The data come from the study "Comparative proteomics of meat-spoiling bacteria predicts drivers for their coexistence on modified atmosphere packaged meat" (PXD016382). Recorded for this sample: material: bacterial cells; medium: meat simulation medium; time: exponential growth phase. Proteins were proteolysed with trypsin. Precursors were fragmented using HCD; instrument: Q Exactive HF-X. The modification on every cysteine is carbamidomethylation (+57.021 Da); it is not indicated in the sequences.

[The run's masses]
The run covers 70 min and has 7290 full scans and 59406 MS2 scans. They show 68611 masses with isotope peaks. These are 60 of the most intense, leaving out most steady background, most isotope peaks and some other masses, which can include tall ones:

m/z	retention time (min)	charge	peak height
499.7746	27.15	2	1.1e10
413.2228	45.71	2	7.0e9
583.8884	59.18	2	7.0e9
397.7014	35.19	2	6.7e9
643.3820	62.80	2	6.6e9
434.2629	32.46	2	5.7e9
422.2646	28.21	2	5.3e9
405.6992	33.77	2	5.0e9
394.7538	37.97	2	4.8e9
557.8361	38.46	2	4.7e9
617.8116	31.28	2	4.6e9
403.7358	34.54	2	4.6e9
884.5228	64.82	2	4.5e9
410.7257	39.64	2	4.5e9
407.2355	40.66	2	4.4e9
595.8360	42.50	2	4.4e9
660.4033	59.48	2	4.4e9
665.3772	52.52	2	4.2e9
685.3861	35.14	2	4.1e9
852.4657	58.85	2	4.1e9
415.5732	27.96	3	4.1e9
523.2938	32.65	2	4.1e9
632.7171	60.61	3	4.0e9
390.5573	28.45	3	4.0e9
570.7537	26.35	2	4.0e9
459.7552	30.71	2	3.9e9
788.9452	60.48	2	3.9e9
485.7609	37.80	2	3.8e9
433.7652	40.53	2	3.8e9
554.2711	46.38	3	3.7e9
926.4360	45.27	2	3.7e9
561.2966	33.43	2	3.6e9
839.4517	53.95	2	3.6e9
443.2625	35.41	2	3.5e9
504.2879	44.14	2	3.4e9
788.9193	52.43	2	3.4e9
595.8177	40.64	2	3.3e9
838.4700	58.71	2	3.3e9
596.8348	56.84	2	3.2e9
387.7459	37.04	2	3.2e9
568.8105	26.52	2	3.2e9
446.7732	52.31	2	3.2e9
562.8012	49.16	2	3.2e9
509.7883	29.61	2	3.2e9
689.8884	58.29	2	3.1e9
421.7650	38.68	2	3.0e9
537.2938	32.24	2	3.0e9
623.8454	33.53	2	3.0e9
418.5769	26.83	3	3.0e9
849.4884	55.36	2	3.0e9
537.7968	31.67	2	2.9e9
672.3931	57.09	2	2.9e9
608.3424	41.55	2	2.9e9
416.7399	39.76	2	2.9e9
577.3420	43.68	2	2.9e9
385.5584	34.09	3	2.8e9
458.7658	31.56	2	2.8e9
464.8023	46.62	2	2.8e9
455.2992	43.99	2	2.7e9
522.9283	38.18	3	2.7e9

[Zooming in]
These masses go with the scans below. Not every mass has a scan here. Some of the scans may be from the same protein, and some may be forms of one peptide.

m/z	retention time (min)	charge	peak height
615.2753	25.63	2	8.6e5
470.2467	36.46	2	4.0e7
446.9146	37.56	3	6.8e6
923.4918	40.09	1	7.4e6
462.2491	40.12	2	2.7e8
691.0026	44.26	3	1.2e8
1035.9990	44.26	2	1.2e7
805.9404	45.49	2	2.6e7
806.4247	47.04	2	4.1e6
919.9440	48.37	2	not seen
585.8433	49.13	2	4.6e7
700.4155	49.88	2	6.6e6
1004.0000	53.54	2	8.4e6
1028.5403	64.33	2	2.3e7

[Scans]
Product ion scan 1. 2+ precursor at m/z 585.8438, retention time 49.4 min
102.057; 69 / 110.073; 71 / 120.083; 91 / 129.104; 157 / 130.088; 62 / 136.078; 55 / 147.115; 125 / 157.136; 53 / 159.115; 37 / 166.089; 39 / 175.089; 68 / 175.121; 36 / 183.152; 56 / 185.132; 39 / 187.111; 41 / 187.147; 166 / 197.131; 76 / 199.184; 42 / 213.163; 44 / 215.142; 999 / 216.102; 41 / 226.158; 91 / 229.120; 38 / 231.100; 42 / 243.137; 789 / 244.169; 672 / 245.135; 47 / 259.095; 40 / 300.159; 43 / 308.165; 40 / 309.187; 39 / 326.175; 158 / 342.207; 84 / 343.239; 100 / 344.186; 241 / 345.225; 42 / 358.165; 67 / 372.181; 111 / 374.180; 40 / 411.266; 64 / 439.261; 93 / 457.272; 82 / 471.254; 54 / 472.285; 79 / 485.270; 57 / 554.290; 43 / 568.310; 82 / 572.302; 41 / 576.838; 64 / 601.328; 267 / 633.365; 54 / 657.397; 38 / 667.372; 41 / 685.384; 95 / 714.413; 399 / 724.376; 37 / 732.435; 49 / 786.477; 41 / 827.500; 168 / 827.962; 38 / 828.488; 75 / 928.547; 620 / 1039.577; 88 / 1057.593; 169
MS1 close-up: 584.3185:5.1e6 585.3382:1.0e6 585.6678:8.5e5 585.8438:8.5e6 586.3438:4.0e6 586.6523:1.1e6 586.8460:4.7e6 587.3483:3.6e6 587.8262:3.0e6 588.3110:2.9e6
ID: IETLIEEVPK
Posterior probability: 99%
Labelled peaks: 102.06 is imm(E) | 129.10 is y1-H2O | 130.09 is y1-NH3 | 147.12 is y1 | 197.13 is internal VP | 215.14 is a2 | 226.16 is y2-H2O | 229.12 is internal EV | 231.10 is internal ET | 243.14 is b2 | 244.17 is y2 | 259.10 is internal EE | 326.18 is b3-H2O | 343.24 is y3 | 344.19 is b3 | 358.17 is internal EEV | 372.18 is internal IEE | 439.26 is b4-H2O | 457.27 is b4 | 471.25 is internal IEEV | 472.29 is y4 | 485.27 is internal LIEE | 576.84 is precursor-H2O^2 | 601.33 is y5 | 714.41 is y6 | 827.50 is y7 | 928.55 is y8 | 1039.58 is y9-H2O | 1057.59 is y9

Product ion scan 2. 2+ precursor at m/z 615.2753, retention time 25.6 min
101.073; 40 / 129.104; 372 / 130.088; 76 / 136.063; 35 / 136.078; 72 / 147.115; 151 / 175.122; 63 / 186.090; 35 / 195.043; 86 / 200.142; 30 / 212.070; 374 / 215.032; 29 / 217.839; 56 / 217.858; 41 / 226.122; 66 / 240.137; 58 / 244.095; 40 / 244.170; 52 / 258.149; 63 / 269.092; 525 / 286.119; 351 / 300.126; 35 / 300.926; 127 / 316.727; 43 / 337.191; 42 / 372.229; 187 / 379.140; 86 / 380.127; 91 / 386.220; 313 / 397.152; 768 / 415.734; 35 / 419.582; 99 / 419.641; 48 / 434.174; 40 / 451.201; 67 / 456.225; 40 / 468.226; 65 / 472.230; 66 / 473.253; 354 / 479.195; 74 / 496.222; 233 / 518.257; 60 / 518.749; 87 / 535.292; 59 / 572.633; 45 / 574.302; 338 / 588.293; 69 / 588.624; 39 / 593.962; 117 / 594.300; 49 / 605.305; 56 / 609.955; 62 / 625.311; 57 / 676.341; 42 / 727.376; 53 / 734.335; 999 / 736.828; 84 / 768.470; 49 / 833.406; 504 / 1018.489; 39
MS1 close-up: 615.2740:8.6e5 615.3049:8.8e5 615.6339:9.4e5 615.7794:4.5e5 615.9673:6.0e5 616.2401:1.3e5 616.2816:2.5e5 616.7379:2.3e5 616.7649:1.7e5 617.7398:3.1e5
ID: N[-17.0265]NGQVCTSPNR
Posterior probability: 35%
Close rivals: NN[-17.0265]GQVCTSPNR, probability 35%; something unlisted, probability 30%
Too few site-determining ions to place the modification firmly.
Labelled peaks, taking the likeliest candidate: 101.07 is imm(Q) | 175.12 is y1 | 186.09 is internal GQ | 195.04 is b2-NH3 | 212.07 is b2 | 269.09 is b3 | 379.14 is b4-H2O | 380.13 is b4-NH3 | 386.22 is y3 | 397.15 is b4 | 456.23 is y4-NH3 | 468.23 is a5 | 472.23 is y8-H2O^2 | 473.25 is y4 | 479.20 is b5-NH3 | 496.22 is b5 | 574.30 is y5 | 734.34 is y6 | 833.41 is y7 | 1018.49 is y9

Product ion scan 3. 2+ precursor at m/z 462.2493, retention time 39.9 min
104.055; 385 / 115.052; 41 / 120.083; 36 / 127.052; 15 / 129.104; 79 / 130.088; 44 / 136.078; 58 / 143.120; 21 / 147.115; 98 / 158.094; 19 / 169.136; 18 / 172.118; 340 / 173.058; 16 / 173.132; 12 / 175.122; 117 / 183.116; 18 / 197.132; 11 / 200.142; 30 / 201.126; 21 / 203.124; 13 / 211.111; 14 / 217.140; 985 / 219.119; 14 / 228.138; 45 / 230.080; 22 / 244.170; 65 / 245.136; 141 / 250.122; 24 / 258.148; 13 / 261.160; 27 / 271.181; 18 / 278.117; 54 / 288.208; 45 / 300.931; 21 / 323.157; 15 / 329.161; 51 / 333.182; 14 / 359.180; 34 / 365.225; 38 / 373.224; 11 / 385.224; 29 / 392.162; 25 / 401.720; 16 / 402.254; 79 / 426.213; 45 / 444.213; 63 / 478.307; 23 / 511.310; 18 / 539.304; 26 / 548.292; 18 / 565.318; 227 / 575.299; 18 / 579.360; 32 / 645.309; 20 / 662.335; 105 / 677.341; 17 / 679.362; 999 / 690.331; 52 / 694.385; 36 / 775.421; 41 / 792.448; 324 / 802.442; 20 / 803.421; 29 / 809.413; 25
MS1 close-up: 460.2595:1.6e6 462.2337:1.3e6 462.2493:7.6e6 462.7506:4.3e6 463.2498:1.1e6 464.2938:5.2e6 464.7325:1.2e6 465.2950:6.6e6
ID: MLNYNIR
Posterior probability: 99%
Labelled peaks: 104.06 is imm(M) | 136.08 is imm(Y) | 158.09 is y1-NH3 | 175.12 is y1 | 200.14 is internal LN-CO | 217.14 is a2 | 228.14 is internal LN | 245.14 is b2 | 250.12 is internal NY-CO | 271.18 is y2-NH3 | 278.12 is internal NY | 288.21 is y2 | 359.18 is b3 | 385.22 is y3-NH3 | 392.16 is internal NYN | 402.25 is y3 | 548.29 is y4-NH3 | 565.32 is y4 | 662.34 is y5-NH3 | 679.36 is y5 | 775.42 is y6-NH3 | 792.45 is y6
Apparently also in the isolation window: GGDDTLFAK/2 at m/z 462.23, with 115.05 is b2 | 147.12 is y1 | 230.08 is b3 | 365.23 is y3 | 478.31 is y4 | 579.36 is y5 | 694.39 is y6 | 809.41 is y7

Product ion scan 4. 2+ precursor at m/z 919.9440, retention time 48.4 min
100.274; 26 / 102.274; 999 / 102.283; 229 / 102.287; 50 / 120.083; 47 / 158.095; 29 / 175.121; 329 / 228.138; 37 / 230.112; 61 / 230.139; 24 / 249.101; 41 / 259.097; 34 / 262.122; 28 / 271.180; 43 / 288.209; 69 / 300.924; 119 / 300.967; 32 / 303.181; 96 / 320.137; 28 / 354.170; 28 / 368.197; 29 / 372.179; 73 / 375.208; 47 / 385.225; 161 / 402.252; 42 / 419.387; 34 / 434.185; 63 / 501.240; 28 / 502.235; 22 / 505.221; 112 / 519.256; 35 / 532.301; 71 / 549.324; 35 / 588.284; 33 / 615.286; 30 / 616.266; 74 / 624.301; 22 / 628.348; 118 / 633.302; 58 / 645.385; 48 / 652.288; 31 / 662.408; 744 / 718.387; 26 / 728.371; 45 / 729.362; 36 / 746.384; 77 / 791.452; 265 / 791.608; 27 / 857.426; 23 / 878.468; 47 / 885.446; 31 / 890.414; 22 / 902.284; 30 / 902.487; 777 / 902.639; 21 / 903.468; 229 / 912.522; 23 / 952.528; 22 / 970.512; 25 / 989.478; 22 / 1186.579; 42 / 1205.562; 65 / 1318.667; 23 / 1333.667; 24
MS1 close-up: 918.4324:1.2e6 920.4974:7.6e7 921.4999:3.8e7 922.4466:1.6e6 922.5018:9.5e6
ID: no confident match

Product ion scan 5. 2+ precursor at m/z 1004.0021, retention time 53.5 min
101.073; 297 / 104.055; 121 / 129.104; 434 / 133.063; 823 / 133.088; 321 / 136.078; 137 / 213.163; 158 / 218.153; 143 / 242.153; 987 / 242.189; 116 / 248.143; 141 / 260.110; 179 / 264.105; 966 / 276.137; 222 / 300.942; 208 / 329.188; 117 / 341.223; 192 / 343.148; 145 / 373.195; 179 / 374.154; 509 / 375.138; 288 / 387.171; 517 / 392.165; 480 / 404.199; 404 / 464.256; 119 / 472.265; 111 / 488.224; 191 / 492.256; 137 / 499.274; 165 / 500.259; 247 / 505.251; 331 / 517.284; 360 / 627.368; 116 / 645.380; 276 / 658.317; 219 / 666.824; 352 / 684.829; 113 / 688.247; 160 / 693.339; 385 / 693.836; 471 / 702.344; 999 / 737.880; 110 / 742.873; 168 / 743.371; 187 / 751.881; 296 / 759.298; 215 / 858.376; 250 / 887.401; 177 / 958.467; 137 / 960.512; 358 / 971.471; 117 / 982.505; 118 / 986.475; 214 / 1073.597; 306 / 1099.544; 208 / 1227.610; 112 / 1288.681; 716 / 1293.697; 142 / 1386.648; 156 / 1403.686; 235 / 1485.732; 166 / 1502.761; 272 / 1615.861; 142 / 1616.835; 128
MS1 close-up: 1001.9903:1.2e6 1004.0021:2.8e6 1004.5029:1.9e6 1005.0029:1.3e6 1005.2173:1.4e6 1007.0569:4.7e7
ID: QFQLKPMNSEEAVLQMN
Posterior probability: 99%
Labelled peaks: 101.07 is a1 | 104.06 is imm(M) | 133.06 is y1 | 213.16 is internal VL | 242.15 is internal QL | 242.19 is internal LK | 248.14 is a2 | 260.11 is internal QM | 264.11 is y2 | 276.14 is b2 | 341.22 is internal VLQ | 343.15 is internal PMN | 373.20 is internal LQM | 374.15 is y3-H2O | 375.14 is y3-NH3 | 387.17 is b3-NH3 | 392.17 is y3 | 404.20 is b3 | 472.27 is internal VLQM | 488.22 is y4-NH3 | 499.27 is b4-H2O | 500.26 is b4-NH3 | 505.25 is y4 | 517.28 is b4 | 627.37 is b5-H2O | 645.38 is b5 | 658.32 is b11-NH3^2 | 666.82 is b11^2 | 693.34 is b12-H2O^2 | 693.84 is b12-NH3^2 | 702.34 is b12^2 | 742.87 is b13-H2O^2 | 743.37 is b13-NH3^2 | 751.88 is b13^2 | 1386.65 is b12-NH3 | 1403.69 is b12 | 1485.73 is b13-NH3 | 1502.76 is b13

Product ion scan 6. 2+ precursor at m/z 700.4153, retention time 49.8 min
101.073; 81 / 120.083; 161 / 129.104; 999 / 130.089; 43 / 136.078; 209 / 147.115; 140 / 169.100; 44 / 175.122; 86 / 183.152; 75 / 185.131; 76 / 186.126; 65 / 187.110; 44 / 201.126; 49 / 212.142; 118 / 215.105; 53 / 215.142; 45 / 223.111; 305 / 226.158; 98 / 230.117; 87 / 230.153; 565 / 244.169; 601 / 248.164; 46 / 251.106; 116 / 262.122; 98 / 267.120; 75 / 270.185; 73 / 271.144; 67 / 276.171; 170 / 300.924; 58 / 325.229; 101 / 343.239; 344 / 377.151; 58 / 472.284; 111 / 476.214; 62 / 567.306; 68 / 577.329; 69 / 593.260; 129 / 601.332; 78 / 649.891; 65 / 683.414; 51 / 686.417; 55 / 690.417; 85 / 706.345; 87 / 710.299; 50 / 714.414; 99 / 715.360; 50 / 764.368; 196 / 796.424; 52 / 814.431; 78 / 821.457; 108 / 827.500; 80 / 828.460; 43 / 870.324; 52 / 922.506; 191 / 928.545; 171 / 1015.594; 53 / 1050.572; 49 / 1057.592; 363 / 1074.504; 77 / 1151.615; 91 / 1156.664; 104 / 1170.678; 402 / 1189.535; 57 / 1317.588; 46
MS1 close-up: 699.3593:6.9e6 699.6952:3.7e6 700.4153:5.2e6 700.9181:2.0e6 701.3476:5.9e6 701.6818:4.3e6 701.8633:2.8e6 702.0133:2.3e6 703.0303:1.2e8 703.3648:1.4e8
Relative to scan 1, this peptide measures about 229.14 Da heavier. Shared peaks include that scan's y1, y2, y5, y6 and y7. Moved by the same mass: that scan's b2 to 472.28 (b4 here), b4 to 686.42 (b6 here).
ID: TKIETLIEEVPK
Posterior probability: 99%
Labelled peaks: 129.10 is y1-H2O | 130.09 is y1-NH3 | 147.12 is y1 | 212.14 is b2-H2O | 215.14 is internal TL | 226.16 is y2-H2O | 230.15 is b2 | 244.17 is y2 | 325.23 is b3-H2O | 343.24 is b3 | 472.28 is b4 | 577.33 is y10-NH3^2 | 601.33 is y5 | 649.89 is y11^2 | 686.42 is b6 | 714.41 is y6 | 827.50 is y7 | 928.55 is b8 | 1057.59 is b9 | 1156.66 is b10 | 1170.68 is y10

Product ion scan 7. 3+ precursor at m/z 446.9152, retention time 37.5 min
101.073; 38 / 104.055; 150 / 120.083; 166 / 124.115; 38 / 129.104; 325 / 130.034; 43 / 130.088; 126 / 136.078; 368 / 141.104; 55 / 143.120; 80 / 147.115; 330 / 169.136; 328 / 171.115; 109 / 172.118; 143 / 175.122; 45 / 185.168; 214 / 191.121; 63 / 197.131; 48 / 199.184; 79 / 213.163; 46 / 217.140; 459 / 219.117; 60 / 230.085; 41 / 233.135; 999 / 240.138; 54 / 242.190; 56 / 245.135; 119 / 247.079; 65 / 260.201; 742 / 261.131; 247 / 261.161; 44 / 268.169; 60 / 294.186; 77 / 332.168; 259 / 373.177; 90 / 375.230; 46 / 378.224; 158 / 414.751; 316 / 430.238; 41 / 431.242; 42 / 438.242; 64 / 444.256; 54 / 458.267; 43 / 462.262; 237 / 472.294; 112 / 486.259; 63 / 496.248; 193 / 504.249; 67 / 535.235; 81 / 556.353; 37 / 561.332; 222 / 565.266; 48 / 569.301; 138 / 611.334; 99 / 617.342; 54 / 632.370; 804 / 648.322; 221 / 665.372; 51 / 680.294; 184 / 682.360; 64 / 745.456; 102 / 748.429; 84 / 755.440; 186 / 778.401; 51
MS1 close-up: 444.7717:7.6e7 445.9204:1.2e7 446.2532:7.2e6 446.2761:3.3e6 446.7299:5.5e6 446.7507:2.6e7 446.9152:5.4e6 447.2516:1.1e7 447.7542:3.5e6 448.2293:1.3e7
ID: MLFAQSADTVKK
Posterior probability: 90%
Labelled peaks: 104.06 is imm(M) | 120.08 is imm(F) | 130.09 is y1-NH3 | 147.12 is y1 | 217.14 is a2 | 245.14 is b2 | 748.43 is y7

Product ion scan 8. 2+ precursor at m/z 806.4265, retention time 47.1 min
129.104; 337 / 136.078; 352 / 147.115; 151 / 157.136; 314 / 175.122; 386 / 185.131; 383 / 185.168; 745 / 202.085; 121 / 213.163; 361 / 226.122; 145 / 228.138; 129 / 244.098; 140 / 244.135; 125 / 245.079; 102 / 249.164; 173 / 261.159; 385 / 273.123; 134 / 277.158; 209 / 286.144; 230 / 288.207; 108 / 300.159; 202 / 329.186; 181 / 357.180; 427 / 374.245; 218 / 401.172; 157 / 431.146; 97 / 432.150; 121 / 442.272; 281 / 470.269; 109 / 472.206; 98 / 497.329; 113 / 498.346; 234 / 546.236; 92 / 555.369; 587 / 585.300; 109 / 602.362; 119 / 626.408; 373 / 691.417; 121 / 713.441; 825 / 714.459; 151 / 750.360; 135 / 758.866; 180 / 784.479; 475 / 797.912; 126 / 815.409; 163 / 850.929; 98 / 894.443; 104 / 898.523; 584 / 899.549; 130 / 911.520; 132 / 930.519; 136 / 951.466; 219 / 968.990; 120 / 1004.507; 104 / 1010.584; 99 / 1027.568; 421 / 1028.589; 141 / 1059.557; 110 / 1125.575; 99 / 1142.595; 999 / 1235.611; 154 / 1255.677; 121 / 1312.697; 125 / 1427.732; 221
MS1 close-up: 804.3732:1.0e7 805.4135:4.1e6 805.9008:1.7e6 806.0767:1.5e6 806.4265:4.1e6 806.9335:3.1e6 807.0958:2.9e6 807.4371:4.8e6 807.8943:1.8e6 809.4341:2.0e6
ID: IAN[+0.9840]GLDENASAGPLIR
Posterior probability: 90%
Labelled peaks: 157.14 is a2 | 175.12 is y1 | 185.13 is b2 | 226.12 is internal AGP | 244.10 is internal EN | 245.08 is internal DE | 273.12 is internal NAS | 286.14 is internal N[+0.9840]GL | 288.21 is y2 | 300.16 is b3 | 329.19 is a4 | 357.18 is b4 | 401.17 is internal N[+0.9840]GLD | 442.27 is a5 | 470.27 is b5 | 498.35 is y4 | 555.37 is y5 | 585.30 is b6 | 626.41 is y6 | 713.44 is y7 | 784.48 is y8 | 797.91 is precursor-NH3^2 | 898.52 is y9 | 1027.57 is y10 | 1125.58 is y11-NH3 | 1142.60 is y11 | 1255.68 is y12 | 1312.70 is y13 | 1427.73 is y14

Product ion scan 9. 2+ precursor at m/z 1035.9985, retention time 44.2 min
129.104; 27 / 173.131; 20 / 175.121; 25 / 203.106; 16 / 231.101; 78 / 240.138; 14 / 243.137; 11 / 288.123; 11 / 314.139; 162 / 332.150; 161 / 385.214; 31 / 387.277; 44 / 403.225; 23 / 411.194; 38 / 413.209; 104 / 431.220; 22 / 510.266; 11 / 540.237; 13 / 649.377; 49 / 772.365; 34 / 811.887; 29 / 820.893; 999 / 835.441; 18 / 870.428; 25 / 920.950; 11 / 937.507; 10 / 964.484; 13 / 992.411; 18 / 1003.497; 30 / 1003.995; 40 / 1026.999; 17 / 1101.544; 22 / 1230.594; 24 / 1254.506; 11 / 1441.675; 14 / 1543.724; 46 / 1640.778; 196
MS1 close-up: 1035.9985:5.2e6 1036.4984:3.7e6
ID: TETVPPTDEHEADFDIVR
Posterior probability: 99%
Labelled peaks: 175.12 is y1 | 203.11 is a2 | 231.10 is b2 | 314.14 is b3-H2O | 332.15 is b3 | 387.28 is y3 | 403.23 is a4 | 411.19 is internal PPTD | 413.21 is b4-H2O | 431.22 is b4 | 510.27 is b5-H2O | 540.24 is internal PPTDE | 649.38 is y5 | 772.37 is y13^2 | 811.89 is y14-H2O^2 | 820.89 is y14^2 | 835.44 is y7 | 870.43 is y15^2 | 920.95 is y16^2 | 964.48 is y8 | 1027.00 is precursor-H2O^2 | 1101.54 is y9 | 1230.59 is y10 | 1543.72 is y13 | 1640.78 is y14

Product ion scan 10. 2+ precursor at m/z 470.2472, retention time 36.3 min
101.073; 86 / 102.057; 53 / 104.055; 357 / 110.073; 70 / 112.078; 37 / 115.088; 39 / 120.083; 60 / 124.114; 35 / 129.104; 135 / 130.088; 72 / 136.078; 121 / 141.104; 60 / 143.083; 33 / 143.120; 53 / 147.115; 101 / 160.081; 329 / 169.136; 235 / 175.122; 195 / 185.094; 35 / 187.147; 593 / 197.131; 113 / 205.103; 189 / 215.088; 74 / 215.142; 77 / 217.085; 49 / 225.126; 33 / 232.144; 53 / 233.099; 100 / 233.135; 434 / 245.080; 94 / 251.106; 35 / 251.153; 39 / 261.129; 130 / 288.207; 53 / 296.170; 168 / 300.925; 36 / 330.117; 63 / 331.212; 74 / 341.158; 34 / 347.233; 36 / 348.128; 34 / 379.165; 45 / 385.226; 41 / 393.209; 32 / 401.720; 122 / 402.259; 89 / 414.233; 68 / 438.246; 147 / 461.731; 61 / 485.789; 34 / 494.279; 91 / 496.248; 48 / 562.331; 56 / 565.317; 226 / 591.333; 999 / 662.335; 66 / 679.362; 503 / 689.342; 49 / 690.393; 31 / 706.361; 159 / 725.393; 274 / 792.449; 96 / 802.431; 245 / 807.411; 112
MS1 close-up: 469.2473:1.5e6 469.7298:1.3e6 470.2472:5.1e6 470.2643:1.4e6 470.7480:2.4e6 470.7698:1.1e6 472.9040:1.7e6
Compared with scan 3, the neutral mass is about 16.00 Da heavier. Shared peaks include that scan's y1, y2, y4, y5 and y6. Moved by the same mass: that scan's b2 to 261.13.
ID: M[+15.9949]LNYNIR
Posterior probability: 99%
Labelled peaks: 104.06 is imm(M) | 136.08 is imm(Y) | 175.12 is y1 | 197.13 is b2-CH4SO | 233.14 is a2 | 261.13 is b2 | 288.21 is y2 | 385.23 is y3-NH3 | 438.25 is precursor-CH4SO^2 | 461.73 is precursor-NH3^2 | 565.32 is y4 | 662.34 is y5-NH3 | 679.36 is y5 | 792.45 is y6

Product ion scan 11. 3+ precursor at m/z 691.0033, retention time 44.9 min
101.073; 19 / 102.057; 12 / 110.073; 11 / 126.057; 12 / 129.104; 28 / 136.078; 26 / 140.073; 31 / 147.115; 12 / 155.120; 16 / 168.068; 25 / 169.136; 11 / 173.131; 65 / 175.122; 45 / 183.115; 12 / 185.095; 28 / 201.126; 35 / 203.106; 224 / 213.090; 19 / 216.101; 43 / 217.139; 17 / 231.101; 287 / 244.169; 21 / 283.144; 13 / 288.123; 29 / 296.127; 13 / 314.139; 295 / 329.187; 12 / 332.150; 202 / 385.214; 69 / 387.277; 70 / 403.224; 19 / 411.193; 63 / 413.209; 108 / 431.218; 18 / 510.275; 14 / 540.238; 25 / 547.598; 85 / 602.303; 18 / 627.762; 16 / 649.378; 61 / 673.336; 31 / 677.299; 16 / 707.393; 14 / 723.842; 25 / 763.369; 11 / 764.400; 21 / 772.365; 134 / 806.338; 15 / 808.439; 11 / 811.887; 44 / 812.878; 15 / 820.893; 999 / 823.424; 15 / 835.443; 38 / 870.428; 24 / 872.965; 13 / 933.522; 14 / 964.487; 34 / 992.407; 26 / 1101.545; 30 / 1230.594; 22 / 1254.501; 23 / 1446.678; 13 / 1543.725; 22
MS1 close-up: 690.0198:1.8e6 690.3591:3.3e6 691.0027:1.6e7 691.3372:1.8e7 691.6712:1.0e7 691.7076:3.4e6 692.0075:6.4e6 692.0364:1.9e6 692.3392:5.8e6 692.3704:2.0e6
Same neutral mass as scan 9, at another charge. Recurring here: that scan's y7, y8, y9, y10, y13, y13^2, y14^2 and y15^2.
ID: TETVPPTDEHEADFDIVR
Posterior probability: 99%
Labelled peaks: 102.06 is imm(E) | 110.07 is imm(H) | 173.13 is internal TV-CO | 175.12 is y1 | 183.12 is internal TV-H2O | 201.13 is internal TV | 203.11 is a2 | 213.09 is b2-H2O | 231.10 is b2 | 314.14 is b3-H2O | 332.15 is b3 | 387.28 is y3 | 403.22 is a4 | 411.19 is internal PPTD | 413.21 is b4-H2O | 431.22 is b4 | 540.24 is internal PPTDE | 649.38 is y5 | 677.30 is internal PPTDEH | 723.84 is y12^2 | 764.40 is y6 | 772.37 is y13^2 | 811.89 is y14-H2O^2 | 820.89 is y14^2 | 835.44 is y7 | 870.43 is y15^2 | 964.49 is y8 | 1101.55 is y9 | 1230.59 is y10 | 1446.68 is y12 | 1543.73 is y13

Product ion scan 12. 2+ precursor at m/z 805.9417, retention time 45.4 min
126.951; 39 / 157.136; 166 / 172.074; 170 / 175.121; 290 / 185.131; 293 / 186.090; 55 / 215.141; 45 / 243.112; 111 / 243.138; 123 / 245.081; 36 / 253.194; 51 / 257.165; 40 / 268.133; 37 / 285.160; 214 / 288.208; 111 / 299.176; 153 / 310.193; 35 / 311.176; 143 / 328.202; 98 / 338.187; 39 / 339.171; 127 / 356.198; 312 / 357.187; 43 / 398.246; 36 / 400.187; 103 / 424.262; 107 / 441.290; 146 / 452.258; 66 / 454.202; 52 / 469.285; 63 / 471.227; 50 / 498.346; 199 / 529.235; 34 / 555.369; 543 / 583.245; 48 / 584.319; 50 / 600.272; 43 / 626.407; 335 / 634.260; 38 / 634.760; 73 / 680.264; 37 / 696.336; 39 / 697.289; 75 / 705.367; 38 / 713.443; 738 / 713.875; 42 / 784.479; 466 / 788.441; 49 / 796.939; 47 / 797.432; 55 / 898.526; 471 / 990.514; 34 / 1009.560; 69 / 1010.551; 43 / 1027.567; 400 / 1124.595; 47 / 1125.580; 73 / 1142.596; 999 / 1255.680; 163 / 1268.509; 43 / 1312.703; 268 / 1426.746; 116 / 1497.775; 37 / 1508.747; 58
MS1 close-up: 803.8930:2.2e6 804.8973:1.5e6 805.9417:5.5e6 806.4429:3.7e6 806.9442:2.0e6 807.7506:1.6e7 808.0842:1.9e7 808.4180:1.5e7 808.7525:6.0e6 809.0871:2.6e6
Compared with scan 8, this peptide measures about 0.97 Da lighter. The peaks in common include scan 8's y6, y7, y8, y9, y10, y11, y12 and y13. Shifted by that mass: scan 8's y14 to 1426.75.
ID: IANGLDENASAGPLIR
Posterior probability: 99%
Labelled peaks: 157.14 is a2 | 172.07 is internal NG | 175.12 is y1 | 185.13 is b2 | 186.09 is internal AN | 243.11 is internal ANG | 245.08 is internal DE | 285.16 is internal NGL | 288.21 is y2 | 299.18 is b3 | 328.20 is a4 | 338.19 is b4-H2O | 339.17 is b4-NH3 | 356.20 is b4 | 400.19 is internal NGLD | 441.29 is a5 | 452.26 is b5-NH3 | 469.29 is b5 | 498.35 is y4 | 555.37 is y5 | 626.41 is y6 | 696.34 is b7-NH3 | 705.37 is y14-NH3^2 | 713.44 is y7 | 713.88 is y14^2 | 784.48 is y8 | 796.94 is precursor-H2O^2 | 797.43 is precursor-NH3^2 | 898.53 is y9 | 1009.56 is y10-H2O | 1027.57 is y10 | 1124.60 is y11-H2O | 1125.58 is y11-NH3 | 1142.60 is y11 | 1255.68 is y12 | 1312.70 is y13 | 1426.75 is y14 | 1497.78 is y15

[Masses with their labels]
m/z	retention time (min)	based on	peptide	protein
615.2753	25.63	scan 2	N[-17.0265]NGQVCTSPNR (only a guess)	davD, if the peptide is right
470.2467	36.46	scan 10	M[+15.9949]LNYNIR	raiA
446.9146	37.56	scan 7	MLFAQSADTVKK	davD
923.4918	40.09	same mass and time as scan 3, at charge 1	MLNYNIR	raiA
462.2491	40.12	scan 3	MLNYNIR	raiA
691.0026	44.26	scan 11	TETVPPTDEHEADFDIVR	raiA
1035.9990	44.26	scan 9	TETVPPTDEHEADFDIVR	raiA
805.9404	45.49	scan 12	IANGLDENASAGPLIR	davD
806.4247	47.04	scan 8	IAN[+0.9840]GLDENASAGPLIR	davD
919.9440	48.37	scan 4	unassigned	-
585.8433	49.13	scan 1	IETLIEEVPK	davD
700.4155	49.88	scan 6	TKIETLIEEVPK	davD
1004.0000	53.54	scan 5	QFQLKPMNSEEAVLQMN	raiA
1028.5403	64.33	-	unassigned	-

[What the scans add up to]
- Scans 1, 6, 7, 8 and 12: 4 peptides of Glutarate-semialdehyde dehydrogenase DavD (Ortholog succinate-semialdehyde dehydrogenase, gene gabD) (davD, A0A2X0R7P5). These scans cover residues 4-15, 243-254 and 321-336 of its 491 residues. Scan 2 may belong here too.
- Scans 3, 5, 9, 10 and 11: 3 peptides of Ribosome hibernation promoting factor (raiA, A0A1D2KJE2). These scans cover residues 1-7, 109-126 and 129-145 of its 179 residues.